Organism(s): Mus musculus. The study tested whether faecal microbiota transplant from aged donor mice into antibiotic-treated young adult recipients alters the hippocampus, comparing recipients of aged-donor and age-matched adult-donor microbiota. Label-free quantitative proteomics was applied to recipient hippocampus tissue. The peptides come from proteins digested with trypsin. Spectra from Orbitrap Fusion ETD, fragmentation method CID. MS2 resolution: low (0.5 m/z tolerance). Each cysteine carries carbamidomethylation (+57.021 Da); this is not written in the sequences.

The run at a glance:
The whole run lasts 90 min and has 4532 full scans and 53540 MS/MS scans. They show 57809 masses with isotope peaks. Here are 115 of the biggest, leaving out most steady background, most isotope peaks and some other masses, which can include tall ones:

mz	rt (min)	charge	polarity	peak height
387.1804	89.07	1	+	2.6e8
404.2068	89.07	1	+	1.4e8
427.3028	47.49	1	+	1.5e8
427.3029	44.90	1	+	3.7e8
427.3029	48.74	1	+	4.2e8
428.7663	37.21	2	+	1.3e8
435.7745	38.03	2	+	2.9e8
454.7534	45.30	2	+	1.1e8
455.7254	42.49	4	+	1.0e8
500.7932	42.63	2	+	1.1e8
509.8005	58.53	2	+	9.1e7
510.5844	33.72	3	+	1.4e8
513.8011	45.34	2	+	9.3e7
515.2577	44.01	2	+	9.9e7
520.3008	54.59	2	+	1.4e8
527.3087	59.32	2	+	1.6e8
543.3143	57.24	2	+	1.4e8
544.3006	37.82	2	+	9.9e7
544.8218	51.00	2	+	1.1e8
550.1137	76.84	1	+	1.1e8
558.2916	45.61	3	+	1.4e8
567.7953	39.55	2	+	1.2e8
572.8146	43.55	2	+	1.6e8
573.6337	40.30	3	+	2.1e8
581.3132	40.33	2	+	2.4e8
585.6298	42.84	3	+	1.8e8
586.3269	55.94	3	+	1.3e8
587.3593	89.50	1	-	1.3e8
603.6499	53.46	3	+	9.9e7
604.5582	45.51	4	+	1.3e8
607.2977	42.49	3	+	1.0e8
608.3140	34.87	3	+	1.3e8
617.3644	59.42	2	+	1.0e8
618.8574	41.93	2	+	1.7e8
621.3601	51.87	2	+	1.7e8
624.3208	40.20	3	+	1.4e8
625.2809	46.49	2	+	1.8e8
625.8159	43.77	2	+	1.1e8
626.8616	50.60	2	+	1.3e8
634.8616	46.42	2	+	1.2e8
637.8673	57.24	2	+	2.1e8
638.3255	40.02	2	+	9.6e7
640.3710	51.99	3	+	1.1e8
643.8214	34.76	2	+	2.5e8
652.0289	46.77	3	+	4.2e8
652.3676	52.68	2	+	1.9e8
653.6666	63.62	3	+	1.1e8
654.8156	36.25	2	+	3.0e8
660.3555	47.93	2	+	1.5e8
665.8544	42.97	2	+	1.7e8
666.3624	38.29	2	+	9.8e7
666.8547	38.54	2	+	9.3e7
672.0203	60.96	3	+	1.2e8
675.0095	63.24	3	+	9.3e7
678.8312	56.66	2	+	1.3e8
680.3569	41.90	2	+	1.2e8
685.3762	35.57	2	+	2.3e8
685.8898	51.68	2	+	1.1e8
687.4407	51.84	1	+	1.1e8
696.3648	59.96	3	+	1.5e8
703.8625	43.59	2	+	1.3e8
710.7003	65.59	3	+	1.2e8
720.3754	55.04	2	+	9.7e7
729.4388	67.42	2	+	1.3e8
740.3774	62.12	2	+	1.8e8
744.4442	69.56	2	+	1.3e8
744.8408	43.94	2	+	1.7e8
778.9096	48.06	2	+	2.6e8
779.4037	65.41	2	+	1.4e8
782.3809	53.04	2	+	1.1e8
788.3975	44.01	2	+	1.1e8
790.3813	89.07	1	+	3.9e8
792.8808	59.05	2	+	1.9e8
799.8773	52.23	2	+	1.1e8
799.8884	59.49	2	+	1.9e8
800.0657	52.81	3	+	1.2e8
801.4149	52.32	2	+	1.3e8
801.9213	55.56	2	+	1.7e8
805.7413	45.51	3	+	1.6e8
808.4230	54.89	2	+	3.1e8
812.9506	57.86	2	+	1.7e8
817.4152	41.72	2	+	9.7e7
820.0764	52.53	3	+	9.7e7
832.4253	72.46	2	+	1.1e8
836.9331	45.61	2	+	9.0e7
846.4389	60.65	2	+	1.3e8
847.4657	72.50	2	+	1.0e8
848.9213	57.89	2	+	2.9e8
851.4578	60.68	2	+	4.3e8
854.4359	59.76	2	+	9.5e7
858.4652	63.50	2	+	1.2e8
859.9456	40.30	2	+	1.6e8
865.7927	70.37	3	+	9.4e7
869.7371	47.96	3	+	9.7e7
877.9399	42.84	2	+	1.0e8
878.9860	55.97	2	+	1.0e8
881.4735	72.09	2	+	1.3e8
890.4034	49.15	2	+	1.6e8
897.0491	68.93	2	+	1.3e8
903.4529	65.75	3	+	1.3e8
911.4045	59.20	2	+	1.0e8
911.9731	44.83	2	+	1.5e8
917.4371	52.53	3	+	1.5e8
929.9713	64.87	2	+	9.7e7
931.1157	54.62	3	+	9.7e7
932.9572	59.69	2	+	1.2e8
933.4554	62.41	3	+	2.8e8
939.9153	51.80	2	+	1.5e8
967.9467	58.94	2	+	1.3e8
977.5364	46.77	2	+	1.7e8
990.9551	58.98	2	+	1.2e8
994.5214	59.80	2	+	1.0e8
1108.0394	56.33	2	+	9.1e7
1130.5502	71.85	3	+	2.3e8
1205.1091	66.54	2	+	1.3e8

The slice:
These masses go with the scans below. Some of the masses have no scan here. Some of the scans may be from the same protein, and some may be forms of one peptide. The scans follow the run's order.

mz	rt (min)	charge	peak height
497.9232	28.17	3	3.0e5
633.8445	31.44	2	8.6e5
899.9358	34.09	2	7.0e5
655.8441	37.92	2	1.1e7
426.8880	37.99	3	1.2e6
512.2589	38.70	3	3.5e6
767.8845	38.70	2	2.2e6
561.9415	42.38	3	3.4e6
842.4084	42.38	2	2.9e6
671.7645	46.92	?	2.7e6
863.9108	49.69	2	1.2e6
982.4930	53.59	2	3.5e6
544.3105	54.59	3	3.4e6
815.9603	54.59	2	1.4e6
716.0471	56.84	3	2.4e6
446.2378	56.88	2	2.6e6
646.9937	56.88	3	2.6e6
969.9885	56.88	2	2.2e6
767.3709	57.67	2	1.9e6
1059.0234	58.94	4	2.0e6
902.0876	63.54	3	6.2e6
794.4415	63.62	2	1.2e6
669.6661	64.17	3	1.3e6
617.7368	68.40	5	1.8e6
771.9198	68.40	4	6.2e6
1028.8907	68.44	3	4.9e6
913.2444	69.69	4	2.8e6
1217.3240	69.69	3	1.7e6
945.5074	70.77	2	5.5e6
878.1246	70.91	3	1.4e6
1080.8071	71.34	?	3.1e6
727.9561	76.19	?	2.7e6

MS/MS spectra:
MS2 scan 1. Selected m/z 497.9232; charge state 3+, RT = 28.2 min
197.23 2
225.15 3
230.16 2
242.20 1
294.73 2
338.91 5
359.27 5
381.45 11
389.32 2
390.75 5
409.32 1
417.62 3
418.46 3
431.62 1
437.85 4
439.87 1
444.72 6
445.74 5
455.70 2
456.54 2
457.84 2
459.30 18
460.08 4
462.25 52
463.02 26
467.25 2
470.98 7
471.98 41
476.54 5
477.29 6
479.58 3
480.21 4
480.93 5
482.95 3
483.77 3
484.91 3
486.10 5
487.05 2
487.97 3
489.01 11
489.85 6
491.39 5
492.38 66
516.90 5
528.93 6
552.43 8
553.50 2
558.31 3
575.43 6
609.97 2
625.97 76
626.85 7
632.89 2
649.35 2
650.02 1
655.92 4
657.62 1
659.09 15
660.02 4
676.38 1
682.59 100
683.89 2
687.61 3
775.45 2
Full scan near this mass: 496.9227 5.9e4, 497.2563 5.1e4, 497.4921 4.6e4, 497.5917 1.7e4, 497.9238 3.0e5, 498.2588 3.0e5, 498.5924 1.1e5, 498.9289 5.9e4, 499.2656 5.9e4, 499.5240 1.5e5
Matches:
  KLFADAEEEQRR: 0.99
What each peak is:
459.30  y3
552.43  y9++
558.31  b5-NH3
575.43  b5
625.97  y10++
659.09  b11++
682.59  y11++

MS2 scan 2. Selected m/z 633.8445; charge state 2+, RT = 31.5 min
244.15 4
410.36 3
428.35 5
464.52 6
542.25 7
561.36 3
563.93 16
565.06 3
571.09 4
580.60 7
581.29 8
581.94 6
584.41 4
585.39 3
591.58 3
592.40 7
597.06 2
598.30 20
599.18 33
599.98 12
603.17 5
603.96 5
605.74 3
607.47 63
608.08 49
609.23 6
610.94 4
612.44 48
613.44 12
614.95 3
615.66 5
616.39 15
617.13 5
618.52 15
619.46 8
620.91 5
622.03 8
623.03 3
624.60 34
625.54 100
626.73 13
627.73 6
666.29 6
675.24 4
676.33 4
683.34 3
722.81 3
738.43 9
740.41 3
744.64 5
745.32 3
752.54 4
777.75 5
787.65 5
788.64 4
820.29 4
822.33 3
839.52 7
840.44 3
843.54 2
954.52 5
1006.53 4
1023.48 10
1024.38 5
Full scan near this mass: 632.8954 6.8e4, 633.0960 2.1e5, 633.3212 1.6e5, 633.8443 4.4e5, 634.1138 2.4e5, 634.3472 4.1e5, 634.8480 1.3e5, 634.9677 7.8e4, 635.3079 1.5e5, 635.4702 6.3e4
Matches: no confident match

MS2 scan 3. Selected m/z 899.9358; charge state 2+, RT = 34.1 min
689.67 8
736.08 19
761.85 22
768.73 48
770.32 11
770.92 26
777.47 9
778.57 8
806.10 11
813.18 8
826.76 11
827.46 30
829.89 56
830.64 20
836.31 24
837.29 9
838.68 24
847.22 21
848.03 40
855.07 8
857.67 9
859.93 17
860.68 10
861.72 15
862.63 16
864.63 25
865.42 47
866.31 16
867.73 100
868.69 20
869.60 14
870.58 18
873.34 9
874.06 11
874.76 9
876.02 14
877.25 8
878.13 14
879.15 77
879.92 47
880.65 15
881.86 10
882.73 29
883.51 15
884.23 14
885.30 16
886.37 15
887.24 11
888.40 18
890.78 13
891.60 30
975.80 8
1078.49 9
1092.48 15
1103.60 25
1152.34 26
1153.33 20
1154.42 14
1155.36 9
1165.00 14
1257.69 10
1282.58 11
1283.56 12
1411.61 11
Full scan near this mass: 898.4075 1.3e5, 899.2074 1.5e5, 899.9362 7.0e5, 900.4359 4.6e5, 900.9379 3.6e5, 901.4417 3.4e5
Matches:
  SALRDAYCSEEKELK: 0.90
What each peak is:
777.47  b7
862.63  y7
890.78  precursor-H2O++
1282.58  b11

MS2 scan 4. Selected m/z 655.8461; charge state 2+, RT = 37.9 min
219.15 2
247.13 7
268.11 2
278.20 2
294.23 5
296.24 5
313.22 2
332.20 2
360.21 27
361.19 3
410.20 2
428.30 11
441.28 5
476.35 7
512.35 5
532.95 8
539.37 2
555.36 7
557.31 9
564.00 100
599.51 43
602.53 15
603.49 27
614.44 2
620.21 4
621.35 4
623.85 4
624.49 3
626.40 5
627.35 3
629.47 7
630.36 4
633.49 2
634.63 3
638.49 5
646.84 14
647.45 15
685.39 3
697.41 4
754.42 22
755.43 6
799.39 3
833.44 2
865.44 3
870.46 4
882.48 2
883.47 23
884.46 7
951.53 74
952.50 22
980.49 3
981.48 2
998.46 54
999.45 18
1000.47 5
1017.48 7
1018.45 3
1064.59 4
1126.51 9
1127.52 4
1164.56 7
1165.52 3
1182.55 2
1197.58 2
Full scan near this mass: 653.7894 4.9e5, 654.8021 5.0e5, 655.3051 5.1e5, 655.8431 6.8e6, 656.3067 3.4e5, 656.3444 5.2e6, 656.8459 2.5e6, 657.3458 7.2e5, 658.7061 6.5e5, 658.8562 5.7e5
Matches:
  IAKDEGANAFFK: 0.90
What each peak is:
294.23  y2
296.24  b3-NH3
313.22  b3
410.20  b4-H2O
428.30  b4
441.28  y3
512.35  y4
539.37  b5-H2O
557.31  b5
564.00  y10++
599.51  y11++
614.44  b6
626.40  y5
627.35  y5 isotope
646.84  precursor-H2O++
685.39  b7
697.41  y6
754.42  y7
755.43  y7 isotope
799.39  b8
865.44  y8-H2O
870.46  b9
883.47  y8
884.46  y8 isotope
980.49  y9-H2O
998.46  y9
1017.48  b10
1018.45  b10 isotope
1126.51  y10
1127.52  y10 isotope
1164.56  b11
1165.52  b11 isotope
1197.58  y11

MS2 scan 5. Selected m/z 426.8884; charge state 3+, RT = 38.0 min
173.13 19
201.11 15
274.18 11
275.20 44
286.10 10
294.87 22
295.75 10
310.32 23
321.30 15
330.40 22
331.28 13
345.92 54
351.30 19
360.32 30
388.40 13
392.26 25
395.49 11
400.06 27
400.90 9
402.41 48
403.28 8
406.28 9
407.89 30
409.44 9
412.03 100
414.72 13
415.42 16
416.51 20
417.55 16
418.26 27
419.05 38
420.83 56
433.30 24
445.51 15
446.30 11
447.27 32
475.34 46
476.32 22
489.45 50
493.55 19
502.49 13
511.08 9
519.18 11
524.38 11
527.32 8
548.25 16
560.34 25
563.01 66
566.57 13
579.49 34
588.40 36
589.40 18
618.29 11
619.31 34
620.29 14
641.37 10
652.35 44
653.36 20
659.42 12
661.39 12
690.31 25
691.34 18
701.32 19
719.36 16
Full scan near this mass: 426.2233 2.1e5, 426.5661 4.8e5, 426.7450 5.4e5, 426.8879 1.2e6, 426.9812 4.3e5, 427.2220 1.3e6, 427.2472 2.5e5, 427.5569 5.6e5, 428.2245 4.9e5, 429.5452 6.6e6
Matches:
  FQHYLDSLQK: 0.55
  FQHYDLSLQK: 0.05
The peaks leave doubt about the order of one residue pair.
What each peak is for the first candidate:
275.20  y2
388.40  y3
475.34  y4
502.49  y8++

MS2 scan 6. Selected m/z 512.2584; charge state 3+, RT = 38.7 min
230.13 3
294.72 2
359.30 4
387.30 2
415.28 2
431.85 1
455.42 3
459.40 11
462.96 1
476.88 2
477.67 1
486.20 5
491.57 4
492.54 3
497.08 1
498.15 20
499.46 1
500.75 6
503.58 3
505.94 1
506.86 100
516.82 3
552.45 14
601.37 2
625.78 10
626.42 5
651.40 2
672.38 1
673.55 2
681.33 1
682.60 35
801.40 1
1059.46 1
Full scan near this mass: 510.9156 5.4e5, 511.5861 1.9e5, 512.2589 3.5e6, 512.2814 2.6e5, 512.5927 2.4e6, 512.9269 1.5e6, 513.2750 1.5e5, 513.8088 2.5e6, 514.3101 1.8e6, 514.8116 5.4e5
Relative to scan 1, the neutral mass is about 43.01 Da heavier. Shared peaks include scan 1's y3, y9++, y10++ and y11++.
Matches:
  [Carbamyl]-KLFADAEEEQRR: 0.85
What each peak is:
230.13  y3++
359.30  y5++
455.42  y11+++
459.40  y3
503.58  b4
516.82  y8++
552.45  y9++
601.37  b5-NH3
625.78  y10++
682.60  y11++

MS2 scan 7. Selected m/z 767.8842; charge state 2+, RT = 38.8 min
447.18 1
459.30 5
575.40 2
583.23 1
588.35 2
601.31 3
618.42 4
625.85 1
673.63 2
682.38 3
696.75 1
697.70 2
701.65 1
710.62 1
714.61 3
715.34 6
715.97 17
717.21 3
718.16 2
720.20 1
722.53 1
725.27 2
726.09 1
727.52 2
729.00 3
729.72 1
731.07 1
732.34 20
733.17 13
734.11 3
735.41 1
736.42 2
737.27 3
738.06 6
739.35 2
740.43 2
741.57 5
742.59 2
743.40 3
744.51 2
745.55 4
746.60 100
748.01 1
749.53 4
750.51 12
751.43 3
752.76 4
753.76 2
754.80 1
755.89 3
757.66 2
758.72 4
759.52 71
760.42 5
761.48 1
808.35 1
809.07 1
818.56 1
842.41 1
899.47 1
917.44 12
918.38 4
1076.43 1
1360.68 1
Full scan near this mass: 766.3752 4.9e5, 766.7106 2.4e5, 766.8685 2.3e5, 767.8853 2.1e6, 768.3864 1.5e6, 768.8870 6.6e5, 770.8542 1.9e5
Matches:
  [Carbamyl]-KLFADAEEEQRR: 0.45
  K[Carbamyl]LFADAEEEQRR: 0.30
Localization is not certain.
What each peak is for the first candidate:
459.30  y3
601.31  b5-NH3
618.42  b5
682.38  y11++
917.44  y7
918.38  y7 isotope

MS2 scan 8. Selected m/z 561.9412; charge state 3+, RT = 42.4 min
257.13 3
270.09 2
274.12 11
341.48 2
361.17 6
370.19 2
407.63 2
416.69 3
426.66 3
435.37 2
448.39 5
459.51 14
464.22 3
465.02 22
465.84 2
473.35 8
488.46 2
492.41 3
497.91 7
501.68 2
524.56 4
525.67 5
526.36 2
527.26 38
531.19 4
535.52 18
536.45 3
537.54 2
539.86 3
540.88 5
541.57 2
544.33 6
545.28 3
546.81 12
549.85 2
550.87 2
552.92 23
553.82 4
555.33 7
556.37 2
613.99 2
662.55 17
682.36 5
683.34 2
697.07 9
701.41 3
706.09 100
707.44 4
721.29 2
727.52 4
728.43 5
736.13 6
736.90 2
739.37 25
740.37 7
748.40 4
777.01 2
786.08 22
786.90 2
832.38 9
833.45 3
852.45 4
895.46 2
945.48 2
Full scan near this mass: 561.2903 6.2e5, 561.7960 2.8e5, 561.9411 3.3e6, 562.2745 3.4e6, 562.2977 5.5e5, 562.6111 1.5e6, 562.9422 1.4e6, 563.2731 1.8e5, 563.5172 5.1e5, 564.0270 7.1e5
Matches:
  ICSPDKMIGFSETAK: 0.99
What each peak is:
274.12  b2
361.17  b3
416.69  b7++
448.39  y4
465.02  b8-NH3++ or y13-H2O+++
473.35  b8++
492.41  y9++
662.55  y12++
682.36  y6
697.07  y13-H2O++
701.41  b6
706.09  y13++
739.37  y7
740.37  y7 isotope
786.08  y14++
832.38  b7
833.45  b7 isotope
852.45  y8
945.48  b8

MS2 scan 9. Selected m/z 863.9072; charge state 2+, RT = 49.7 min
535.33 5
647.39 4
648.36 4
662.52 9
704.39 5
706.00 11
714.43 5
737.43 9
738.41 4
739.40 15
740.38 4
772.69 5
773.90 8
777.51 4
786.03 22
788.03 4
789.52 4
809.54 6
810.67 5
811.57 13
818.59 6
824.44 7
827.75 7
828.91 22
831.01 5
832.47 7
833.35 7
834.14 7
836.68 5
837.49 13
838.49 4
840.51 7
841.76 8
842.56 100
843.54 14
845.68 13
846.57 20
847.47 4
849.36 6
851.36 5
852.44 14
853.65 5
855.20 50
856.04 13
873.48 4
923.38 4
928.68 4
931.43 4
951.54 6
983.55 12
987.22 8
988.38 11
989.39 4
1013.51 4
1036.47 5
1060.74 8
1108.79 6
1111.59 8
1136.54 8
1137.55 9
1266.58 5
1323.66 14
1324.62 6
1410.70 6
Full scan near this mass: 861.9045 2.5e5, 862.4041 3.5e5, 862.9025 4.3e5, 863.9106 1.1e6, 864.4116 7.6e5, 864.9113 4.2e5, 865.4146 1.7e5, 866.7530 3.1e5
Against scan 8, this peptide measures about 43.00 Da heavier. The peaks in common include that scan's y7, y8, y12++, y13++ and y14++. Shifted by that mass: scan 8's b8 to 988.38.
Matches:
  [Carbamyl]-ICSPDKMIGFSETAK: 0.85
What each peak is:
535.33  y5
662.52  y12++
706.00  y13++
739.40  y7
740.38  y7 isotope
786.03  y14++
852.44  y8
855.20  precursor-H2O++
983.55  y9
988.38  b8
989.39  b8 isotope
1111.59  y10
1323.66  y12
1324.62  y12 isotope
1410.70  y13

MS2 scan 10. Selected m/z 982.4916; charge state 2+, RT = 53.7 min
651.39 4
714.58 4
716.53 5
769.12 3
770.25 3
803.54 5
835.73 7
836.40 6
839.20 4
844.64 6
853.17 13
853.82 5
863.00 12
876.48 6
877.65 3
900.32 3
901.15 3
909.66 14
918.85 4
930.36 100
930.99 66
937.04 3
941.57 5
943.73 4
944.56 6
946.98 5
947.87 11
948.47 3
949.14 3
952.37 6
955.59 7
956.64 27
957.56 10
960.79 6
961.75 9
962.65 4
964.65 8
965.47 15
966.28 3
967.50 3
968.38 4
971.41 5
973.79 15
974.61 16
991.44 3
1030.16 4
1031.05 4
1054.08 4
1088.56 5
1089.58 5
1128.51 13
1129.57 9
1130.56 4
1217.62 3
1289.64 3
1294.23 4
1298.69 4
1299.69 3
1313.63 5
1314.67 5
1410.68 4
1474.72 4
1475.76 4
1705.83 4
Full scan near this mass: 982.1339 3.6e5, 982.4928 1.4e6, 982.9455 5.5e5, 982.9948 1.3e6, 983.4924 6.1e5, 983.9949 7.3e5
Matches:
  FFLENGKHDEAWMVLK: 0.99
What each peak is:
651.39  b5
836.40  b7
853.17  b14++
876.48  y7
877.65  y7 isotope
955.59  b8-H2O
956.64  b8-NH3
957.56  b8-NH3 isotope
973.79  precursor-H2O++
991.44  y8
1088.56  b9
1128.51  y9
1129.57  y9 isotope
1217.62  b10
1313.63  y11
1314.67  y11 isotope
1410.68  y12-NH3
1474.72  b12
1475.76  b12 isotope

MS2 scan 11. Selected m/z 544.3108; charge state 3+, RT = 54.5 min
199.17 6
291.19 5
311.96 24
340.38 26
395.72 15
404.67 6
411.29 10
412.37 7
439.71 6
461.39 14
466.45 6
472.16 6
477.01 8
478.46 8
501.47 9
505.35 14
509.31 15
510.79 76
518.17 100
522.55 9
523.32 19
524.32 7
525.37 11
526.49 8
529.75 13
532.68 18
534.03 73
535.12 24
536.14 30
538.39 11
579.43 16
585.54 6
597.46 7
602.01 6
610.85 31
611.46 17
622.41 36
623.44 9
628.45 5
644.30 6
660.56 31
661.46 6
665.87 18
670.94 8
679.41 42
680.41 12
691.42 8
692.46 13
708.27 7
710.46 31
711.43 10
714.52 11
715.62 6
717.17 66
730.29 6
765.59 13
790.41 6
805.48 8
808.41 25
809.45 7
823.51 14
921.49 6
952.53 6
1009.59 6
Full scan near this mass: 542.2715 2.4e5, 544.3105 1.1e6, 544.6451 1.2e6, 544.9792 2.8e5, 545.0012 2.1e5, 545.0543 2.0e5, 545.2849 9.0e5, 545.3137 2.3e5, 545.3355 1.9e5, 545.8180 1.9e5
Matches:
  TPLVSVLLEGPPHSGK: 0.99
What each peak is:
199.17  b2
291.19  y3
311.96  y6++
340.38  y7++
395.72  y8-H2O++
404.67  y8++
411.29  b4
461.39  y9++
477.01  b9++
505.35  b10++
510.79  y15+++
518.17  y10++
525.37  y5
538.39  precursor-H2O+++
579.43  b6-H2O
597.46  b6
610.85  y12++
622.41  y6
623.44  y6 isotope
660.56  y13++
670.94  b13++
679.41  y7
680.41  y7 isotope
692.46  b7-H2O
710.46  b7
711.43  b7 isotope
714.52  b14++
717.17  y14++
765.59  y15++
790.41  y8-H2O
808.41  y8
809.45  y8 isotope
823.51  b8
921.49  y9
952.53  b9
1009.59  b10

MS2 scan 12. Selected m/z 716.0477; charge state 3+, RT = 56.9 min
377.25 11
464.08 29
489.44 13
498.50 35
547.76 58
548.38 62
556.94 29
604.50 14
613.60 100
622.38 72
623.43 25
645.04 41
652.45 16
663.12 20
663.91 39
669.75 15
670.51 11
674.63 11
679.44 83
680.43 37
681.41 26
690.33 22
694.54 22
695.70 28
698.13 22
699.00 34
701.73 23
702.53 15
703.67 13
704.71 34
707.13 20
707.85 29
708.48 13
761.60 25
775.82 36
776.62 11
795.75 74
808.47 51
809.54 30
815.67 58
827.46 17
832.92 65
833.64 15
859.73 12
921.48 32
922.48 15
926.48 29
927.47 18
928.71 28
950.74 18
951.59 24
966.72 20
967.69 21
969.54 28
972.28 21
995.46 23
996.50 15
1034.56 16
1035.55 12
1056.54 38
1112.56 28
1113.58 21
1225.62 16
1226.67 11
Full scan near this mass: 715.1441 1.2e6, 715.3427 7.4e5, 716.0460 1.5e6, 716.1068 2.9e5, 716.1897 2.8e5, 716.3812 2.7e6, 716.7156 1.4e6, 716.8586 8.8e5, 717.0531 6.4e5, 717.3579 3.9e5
Relative to scan 11, the neutral mass is about 515.21 Da heavier. The peaks in common include that scan's y6, y7, y8 and y9. Shifted by that mass, divided by the ion's charge: scan 11's b4 to 926.48 (b8 here), b6 to 1112.56 (b10 here), b7 to 1225.62 (b11 here), b13++ to 928.71 (b17++ here), b14++ to 972.28 (b18++ here).
Matches:
  [Carbamyl]-NSDRTPLVSVLLEGPPHSGK: 0.65
What each peak is:
556.94  b10++
613.60  b11++
622.38  y6
623.43  y6 isotope
663.91  y19+++
679.44  y7
680.43  y7 isotope
808.47  y8
809.54  y8 isotope
827.46  b7
921.48  y9
922.48  y9 isotope
926.48  b8
927.47  b8 isotope
928.71  b17++
951.59  y18++
972.28  b18++
995.46  b9-H2O or y19++
1034.56  y10
1035.55  y10 isotope
1112.56  b10
1113.58  b10 isotope
1225.62  b11
1226.67  b11 isotope

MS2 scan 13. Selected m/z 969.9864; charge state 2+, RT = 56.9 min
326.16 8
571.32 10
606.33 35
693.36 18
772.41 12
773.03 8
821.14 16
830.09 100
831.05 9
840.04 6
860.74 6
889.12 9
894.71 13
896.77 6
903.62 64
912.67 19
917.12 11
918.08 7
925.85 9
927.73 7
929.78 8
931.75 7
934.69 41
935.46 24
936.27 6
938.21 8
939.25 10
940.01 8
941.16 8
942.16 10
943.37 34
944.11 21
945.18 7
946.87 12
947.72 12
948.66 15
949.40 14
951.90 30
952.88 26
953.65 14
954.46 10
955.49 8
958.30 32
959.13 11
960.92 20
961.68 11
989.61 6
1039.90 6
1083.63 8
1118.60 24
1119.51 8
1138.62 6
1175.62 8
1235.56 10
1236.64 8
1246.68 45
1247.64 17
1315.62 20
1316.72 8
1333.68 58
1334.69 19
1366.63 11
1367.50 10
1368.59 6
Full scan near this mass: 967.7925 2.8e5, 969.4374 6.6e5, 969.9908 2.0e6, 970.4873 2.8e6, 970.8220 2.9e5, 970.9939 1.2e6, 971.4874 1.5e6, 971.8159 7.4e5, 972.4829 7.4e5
Matches:
  KFLALMREEGASPLDFD: 0.99
What each peak is:
606.33  y5
693.36  y6
772.41  b14++
830.09  b15++
903.62  b16++
960.92  precursor-H2O++
989.61  b8
1118.60  b9
1119.51  b9 isotope
1175.62  b10
1235.56  y11
1236.64  y11 isotope
1246.68  b11
1247.64  b11 isotope
1315.62  b12-H2O
1333.68  b12
1334.69  b12 isotope
1366.63  y12
1367.50  y12 isotope

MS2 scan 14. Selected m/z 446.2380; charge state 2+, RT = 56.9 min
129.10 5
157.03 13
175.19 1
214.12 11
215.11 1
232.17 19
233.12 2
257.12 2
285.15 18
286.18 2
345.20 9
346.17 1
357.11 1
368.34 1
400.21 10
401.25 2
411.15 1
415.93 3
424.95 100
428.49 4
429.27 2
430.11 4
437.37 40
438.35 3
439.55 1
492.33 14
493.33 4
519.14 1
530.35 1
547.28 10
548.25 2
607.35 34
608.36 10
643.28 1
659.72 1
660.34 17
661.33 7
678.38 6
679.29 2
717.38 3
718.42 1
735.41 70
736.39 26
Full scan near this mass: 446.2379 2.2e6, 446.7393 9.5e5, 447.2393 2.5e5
Matches:
  [Carbamyl]-IGADFLGR: 0.85
What each peak is:
129.10  a1
157.03  b1
175.19  y1
214.12  b2
232.17  y2
257.12  a3
285.15  b3
345.20  y3
400.21  b4
401.25  b4 isotope
437.37  precursor-H2O++
492.33  y4
493.33  y4 isotope
547.28  b5
548.25  b5 isotope
607.35  y5
608.36  y5 isotope
660.34  b6
678.38  y6
679.29  y6 isotope
735.41  y7
736.39  y7 isotope

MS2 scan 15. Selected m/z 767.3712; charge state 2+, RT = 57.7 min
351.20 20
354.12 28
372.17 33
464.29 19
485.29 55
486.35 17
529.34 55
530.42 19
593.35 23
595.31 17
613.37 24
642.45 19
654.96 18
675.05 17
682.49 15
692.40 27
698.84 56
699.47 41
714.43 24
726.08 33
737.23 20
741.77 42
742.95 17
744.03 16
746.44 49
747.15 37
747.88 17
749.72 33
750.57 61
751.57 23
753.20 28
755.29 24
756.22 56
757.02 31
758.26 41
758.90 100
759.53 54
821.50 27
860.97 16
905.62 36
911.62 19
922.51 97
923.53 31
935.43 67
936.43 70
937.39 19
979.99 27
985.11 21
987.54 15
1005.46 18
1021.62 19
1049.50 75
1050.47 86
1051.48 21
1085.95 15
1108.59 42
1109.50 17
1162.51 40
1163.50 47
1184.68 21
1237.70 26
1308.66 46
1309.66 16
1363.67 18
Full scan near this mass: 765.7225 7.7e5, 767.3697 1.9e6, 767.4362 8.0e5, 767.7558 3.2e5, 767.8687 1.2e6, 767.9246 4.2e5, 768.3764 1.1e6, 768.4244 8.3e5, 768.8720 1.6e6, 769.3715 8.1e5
Matches:
  [Carbamyl]-QSIINPDWNFEK: 0.30
What each peak is:
354.12  b3-H2O
372.17  b3
485.29  b4
486.35  b4 isotope
758.26  precursor-H2O++
935.43  y7
1049.50  y8
1162.51  y9

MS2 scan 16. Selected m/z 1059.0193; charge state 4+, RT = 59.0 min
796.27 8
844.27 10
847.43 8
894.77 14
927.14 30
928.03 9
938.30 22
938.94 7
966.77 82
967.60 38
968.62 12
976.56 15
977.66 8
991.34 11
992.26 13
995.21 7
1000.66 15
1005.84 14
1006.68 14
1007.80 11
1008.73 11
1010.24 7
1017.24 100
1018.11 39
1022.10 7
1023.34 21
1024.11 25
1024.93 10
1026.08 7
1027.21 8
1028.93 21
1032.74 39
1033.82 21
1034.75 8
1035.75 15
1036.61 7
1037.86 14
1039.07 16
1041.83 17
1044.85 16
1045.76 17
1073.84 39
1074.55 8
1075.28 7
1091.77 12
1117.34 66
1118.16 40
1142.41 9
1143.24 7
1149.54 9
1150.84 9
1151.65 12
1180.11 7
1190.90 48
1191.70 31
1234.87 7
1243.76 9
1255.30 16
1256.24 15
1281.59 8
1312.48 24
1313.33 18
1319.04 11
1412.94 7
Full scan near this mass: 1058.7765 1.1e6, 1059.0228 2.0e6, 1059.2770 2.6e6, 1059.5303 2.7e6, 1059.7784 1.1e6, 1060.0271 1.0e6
Matches:
  MFILDKVEGDTCSLN[Deamidated]EFSITGSTYAPIGEVQKDDKPVK: 0.40
  MFILDKVEGDTCSLNEFSITGSTYAPIGEVQ[Deamidated]KDDKPVK: 0.30
Localization is not certain.
What each peak is for the first candidate:
847.43  b7
966.77  y18++
976.56  b8
977.66  b8 isotope
1017.24  y19++
1073.84  y20++
1117.34  y21++
1151.65  b20++
1180.11  b21++
1190.90  y22++
1281.59  y35+++
1412.94  y26++

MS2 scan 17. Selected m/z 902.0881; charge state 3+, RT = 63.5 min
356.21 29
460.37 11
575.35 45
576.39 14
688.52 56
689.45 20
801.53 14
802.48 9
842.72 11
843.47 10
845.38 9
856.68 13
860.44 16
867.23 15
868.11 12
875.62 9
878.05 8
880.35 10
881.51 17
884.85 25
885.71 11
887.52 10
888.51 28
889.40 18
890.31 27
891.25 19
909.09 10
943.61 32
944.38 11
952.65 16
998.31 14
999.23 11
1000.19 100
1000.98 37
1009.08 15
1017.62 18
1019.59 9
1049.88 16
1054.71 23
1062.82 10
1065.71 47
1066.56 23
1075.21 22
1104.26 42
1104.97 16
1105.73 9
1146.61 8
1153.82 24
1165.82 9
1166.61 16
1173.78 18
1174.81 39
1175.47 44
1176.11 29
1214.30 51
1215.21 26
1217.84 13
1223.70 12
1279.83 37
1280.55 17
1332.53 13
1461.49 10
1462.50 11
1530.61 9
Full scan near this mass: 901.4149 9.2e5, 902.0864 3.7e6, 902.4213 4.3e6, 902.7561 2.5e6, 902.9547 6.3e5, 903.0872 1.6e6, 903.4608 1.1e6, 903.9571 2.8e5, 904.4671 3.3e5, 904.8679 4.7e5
Matches:
  [Carbamyl]-KAIPAGCGDEEEEEEESILDTVLK: 0.35
What each peak is:
356.21  b3
460.37  y4
575.35  y5
576.39  y5 isotope
688.52  y6
689.45  y6 isotope
801.53  y7
802.48  y7 isotope
888.51  y8
889.40  y8 isotope
909.09  b16++
943.61  b17-H2O++
952.65  b17++
1000.19  b18-H2O++
1009.08  b18++
1017.62  y9
1062.82  y18++
1065.71  b19++
1146.61  y10
1173.78  b21++
1175.47  y21++
1214.30  b22-H2O++
1279.83  b23++

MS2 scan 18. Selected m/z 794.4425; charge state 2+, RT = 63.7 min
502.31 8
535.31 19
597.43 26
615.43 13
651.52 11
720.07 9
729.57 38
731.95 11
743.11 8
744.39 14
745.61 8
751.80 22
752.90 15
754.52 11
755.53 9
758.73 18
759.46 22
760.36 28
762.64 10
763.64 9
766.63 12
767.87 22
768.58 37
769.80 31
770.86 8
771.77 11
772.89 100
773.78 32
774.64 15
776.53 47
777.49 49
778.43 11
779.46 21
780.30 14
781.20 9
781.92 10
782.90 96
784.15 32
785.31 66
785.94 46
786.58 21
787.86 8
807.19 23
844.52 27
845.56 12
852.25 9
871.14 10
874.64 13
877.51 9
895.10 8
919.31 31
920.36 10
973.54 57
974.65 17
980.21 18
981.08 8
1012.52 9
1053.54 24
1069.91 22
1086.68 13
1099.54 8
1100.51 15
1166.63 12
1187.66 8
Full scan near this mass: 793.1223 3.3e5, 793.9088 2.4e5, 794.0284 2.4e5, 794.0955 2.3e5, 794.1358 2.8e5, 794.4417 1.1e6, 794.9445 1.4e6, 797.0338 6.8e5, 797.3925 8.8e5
Matches:
  [Carbamyl]-SVGNTIEPVILFQK: 0.80
What each peak is:
502.31  b5
535.31  y4
597.43  b6-H2O
615.43  b6
651.52  y11++
729.57  y13++ or y6-H2O
744.39  b7
785.31  precursor-H2O++
844.52  y7
845.56  y7 isotope
973.54  y8
974.65  y8 isotope
1053.54  b10
1086.68  y9
1166.63  b11
1187.66  y10

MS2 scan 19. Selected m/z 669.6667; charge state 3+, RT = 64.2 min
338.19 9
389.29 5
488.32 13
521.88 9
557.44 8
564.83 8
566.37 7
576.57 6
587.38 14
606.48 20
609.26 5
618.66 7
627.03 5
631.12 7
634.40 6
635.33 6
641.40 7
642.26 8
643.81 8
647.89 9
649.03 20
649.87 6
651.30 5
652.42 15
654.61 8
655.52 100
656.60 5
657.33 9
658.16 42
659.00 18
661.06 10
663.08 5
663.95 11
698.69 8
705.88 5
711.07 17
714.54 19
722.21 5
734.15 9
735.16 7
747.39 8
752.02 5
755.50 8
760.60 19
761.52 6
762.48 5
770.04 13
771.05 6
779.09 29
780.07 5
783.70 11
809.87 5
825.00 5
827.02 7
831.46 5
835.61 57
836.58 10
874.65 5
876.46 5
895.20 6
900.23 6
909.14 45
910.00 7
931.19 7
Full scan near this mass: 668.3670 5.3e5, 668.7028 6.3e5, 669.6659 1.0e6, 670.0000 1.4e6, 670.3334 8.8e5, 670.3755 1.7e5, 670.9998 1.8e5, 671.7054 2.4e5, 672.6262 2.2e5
Matches:
  [Carbamyl]-FFLENGKHDEAWMVLK: 0.75
What each peak is:
338.19  b2
557.44  b9-H2O++ or y14+++
564.83  y9++
566.37  b9++
606.48  y15+++
657.33  y11++ or b11-H2O++
663.95  precursor-H2O+++
714.54  y12++
747.39  y6
770.04  y13-H2O++
779.09  y13++
825.00  b13++
835.61  y14++
876.46  y7
909.14  y15++

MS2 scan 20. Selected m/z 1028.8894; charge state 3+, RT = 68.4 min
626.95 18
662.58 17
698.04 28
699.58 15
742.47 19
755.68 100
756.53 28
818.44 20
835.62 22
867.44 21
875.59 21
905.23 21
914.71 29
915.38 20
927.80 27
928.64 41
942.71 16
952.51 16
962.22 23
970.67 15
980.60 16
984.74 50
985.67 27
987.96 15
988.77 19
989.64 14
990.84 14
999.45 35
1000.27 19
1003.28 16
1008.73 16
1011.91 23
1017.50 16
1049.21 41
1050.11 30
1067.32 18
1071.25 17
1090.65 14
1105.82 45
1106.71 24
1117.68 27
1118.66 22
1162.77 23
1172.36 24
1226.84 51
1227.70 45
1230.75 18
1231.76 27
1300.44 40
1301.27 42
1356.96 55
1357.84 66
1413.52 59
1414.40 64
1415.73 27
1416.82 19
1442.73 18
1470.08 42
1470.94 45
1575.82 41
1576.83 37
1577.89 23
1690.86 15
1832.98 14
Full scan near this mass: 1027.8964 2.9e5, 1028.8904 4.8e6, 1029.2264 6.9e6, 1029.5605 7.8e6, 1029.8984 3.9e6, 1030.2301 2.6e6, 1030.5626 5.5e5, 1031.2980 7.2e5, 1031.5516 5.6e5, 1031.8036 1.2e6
Matches:
  TLEGGRKPLHYAADCGQLEILEFLLLK: 0.99
What each peak is:
626.95  b11++
662.58  b12++
698.04  b13++
742.47  b7
755.68  b14++
835.62  b15++
867.44  b23+++
875.59  y7
914.71  y24+++
927.80  b17++
942.71  b25+++
952.51  b9
970.67  y8-H2O
984.74  b18++
988.77  y8
989.64  y8 isotope
1049.21  b19++
1067.32  y18++
1105.82  b20++
1117.68  y9
1118.66  y9 isotope
1172.36  y20++
1226.84  b22++
1230.75  y10
1300.44  b23++
1356.96  b24++
1413.52  b25++
1415.73  y12
1416.82  y12 isotope
1470.08  b26++
1575.82  y13
1576.83  y13 isotope
1690.86  y14
1832.98  y16

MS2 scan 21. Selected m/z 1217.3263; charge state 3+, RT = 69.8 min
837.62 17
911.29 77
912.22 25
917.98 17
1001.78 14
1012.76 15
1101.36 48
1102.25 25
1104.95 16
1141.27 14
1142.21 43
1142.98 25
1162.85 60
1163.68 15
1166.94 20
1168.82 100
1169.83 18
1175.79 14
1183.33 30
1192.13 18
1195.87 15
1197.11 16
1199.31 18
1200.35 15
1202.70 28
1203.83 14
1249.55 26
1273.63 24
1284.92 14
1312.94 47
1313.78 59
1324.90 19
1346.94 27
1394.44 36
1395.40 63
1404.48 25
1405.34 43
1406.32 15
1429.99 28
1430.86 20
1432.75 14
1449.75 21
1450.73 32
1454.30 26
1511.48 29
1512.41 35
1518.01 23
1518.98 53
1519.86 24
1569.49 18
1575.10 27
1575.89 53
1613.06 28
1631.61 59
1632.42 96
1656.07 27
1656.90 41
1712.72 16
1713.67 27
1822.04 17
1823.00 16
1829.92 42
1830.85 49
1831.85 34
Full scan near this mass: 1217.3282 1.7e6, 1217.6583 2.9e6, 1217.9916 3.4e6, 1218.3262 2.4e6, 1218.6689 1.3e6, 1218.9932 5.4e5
Matches:
  LIISSDYAYGATGHPGIIPPHATLVFDVELLKLE: 0.90
What each peak is:
911.29  y16++
1012.76  b20++ or b29+++
1101.36  y20++
1142.21  y32+++
1273.63  b25++
1312.94  y25++
1346.94  b26++
1394.44  y26++
1395.40  b27-H2O++
1404.48  b27++
1429.99  y27++
1449.75  b14
1511.48  y28++
1575.10  b30++
1631.61  b31++
1656.07  y31++
1712.72  y32++
1829.92  b18
1830.85  b18 isotope

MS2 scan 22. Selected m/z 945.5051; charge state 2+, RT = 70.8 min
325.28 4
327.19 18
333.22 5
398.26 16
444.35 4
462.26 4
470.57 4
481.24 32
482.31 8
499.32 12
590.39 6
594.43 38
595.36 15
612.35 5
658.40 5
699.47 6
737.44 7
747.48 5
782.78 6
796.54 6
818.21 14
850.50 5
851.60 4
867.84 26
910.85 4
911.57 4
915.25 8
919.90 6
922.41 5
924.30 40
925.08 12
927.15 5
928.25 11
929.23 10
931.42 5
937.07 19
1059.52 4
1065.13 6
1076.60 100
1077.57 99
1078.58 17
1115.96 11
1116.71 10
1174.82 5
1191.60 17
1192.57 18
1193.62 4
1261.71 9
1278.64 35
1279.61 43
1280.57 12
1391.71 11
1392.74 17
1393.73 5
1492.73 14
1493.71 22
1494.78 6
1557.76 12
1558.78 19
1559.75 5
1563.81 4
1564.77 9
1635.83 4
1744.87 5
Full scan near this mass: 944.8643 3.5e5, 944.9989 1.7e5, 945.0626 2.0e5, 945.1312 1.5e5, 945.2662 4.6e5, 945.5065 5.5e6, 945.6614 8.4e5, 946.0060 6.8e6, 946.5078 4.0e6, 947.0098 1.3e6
Matches:
  [Carbamyl]-IVAATLSDPELFKEWK: 0.85
What each peak is:
327.19  b3
333.22  y2
398.26  b4
444.35  y3-H2O
462.26  y3
481.24  b5-H2O
482.31  b5-H2O isotope
499.32  b5
590.39  y4
594.43  b6-H2O
595.36  b6-H2O isotope
612.35  b6
699.47  b7
737.44  y5
796.54  b8-H2O
818.21  y14++
850.50  y6
867.84  y15++
911.57  b9
1059.52  y8-NH3
1076.60  y8
1191.60  y9
1261.71  y10-NH3
1278.64  y10
1391.71  y11
1492.73  y12
1557.76  b14
1563.81  y13

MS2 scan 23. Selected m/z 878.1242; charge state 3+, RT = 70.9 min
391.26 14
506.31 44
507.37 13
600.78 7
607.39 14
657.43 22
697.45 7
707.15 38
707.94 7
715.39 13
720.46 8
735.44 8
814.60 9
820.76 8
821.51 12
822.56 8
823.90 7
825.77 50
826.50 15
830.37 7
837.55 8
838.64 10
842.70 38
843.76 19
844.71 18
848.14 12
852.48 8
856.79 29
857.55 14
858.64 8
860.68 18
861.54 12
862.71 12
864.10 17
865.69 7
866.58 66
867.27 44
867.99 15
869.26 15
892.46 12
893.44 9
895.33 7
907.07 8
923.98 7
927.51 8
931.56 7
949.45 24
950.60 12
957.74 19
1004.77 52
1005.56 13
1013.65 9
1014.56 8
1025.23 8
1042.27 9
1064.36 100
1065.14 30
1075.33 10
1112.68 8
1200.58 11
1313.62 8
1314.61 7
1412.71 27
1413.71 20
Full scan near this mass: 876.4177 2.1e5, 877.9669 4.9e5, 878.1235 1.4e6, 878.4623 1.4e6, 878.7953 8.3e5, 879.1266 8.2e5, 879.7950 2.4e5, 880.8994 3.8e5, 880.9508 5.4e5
Matches:
  [Carbamyl]-CIVVEEGKEILVGDVGATITDPFK: 0.45
  CIVVEEGK[Carbamyl]EILVGDVGATITDPFK: 0.40
Localization is not certain.
What each peak is for the first candidate:
391.26  y3
506.31  y4
507.37  y4 isotope
600.78  b10++
607.39  y5
657.43  b11++
707.15  b12++
720.46  y6
735.44  b13++
821.51  y7
822.56  y7 isotope
830.37  b7
842.70  b15++
892.46  y8
931.56  y9-H2O
949.45  y9
950.60  y9 isotope
1004.77  b19-H2O++
1013.65  b19++
1064.36  b20++
1112.68  b21-H2O++
1200.58  b10
1313.62  b11
1314.61  b11 isotope
1412.71  b12
1413.71  b12 isotope

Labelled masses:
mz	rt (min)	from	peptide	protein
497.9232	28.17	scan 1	KLFADAEEEQRR	Nsf
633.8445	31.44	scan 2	unknown	-
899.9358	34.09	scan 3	SALRDAYCSEEKELK	Map1b
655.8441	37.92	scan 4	IAKDEGANAFFK	Slc25a4
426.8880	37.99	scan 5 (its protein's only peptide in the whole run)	FQHYLDSLQK (uncertain)	Agbl4, if the peptide is right (rests on one peptide)
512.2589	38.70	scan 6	[Carbamyl]-KLFADAEEEQRR	Nsf
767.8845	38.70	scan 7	[Carbamyl]-KLFADAEEEQRR (only a guess)	Nsf, if the peptide is right
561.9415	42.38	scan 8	ICSPDKMIGFSETAK	Nsf
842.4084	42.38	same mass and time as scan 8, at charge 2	ICSPDKMIGFSETAK	Nsf
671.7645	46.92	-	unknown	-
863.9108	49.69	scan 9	[Carbamyl]-ICSPDKMIGFSETAK	Nsf
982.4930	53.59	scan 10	FFLENGKHDEAWMVLK	Sv2a
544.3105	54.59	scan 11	TPLVSVLLEGPPHSGK	Nsf
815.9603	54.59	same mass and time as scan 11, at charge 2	TPLVSVLLEGPPHSGK	Nsf
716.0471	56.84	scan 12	[Carbamyl]-NSDRTPLVSVLLEGPPHSGK (uncertain)	Nsf, if the peptide is right
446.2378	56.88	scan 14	[Carbamyl]-IGADFLGR	Got1
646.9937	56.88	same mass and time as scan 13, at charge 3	KFLALMREEGASPLDFD	Nsf
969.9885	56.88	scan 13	KFLALMREEGASPLDFD	Nsf
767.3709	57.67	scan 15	[Carbamyl]-QSIINPDWNFEK (only a guess)	Nsf, if the peptide is right
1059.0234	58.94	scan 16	MFILDKVEGDTCSLN[Deamidated]EFSITGSTYAPIGEVQKDDKPVK (only a guess)	Atp2a2, if the peptide is right
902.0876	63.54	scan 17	[Carbamyl]-KAIPAGCGDEEEEEEESILDTVLK (only a guess)	Cplx2, if the peptide is right
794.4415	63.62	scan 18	[Carbamyl]-SVGNTIEPVILFQK (uncertain)	Map1b, if the peptide is right
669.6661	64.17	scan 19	[Carbamyl]-FFLENGKHDEAWMVLK (uncertain)	Sv2a, if the peptide is right
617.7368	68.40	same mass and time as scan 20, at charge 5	TLEGGRKPLHYAADCGQLEILEFLLLK	Mtpn
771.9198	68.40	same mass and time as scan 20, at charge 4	TLEGGRKPLHYAADCGQLEILEFLLLK	Mtpn
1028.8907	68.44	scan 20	TLEGGRKPLHYAADCGQLEILEFLLLK	Mtpn
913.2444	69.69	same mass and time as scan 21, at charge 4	LIISSDYAYGATGHPGIIPPHATLVFDVELLKLE	Fkbp1a
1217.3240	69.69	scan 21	LIISSDYAYGATGHPGIIPPHATLVFDVELLKLE	Fkbp1a
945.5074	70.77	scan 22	[Carbamyl]-IVAATLSDPELFKEWK	Got1
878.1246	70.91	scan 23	[Carbamyl]-CIVVEEGKEILVGDVGATITDPFK (site uncertain)	Dstn
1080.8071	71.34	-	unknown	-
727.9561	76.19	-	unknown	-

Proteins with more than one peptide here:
- Scans 1, 6, 8, 9, 11 and 13: 4 peptides of Vesicle-fusing ATPase (Nsf, P46460). These scans cover residues 304-315, 534-549, 567-581 and 728-744 of its 744 residues. Scans 7, 12 and 15 may belong here too.
- Scans 14 and 22: 2 peptides of Aspartate aminotransferase, cytoplasmic (Got1, P05201). These scans cover residues 115-122 and 306-321 of its 413 residues.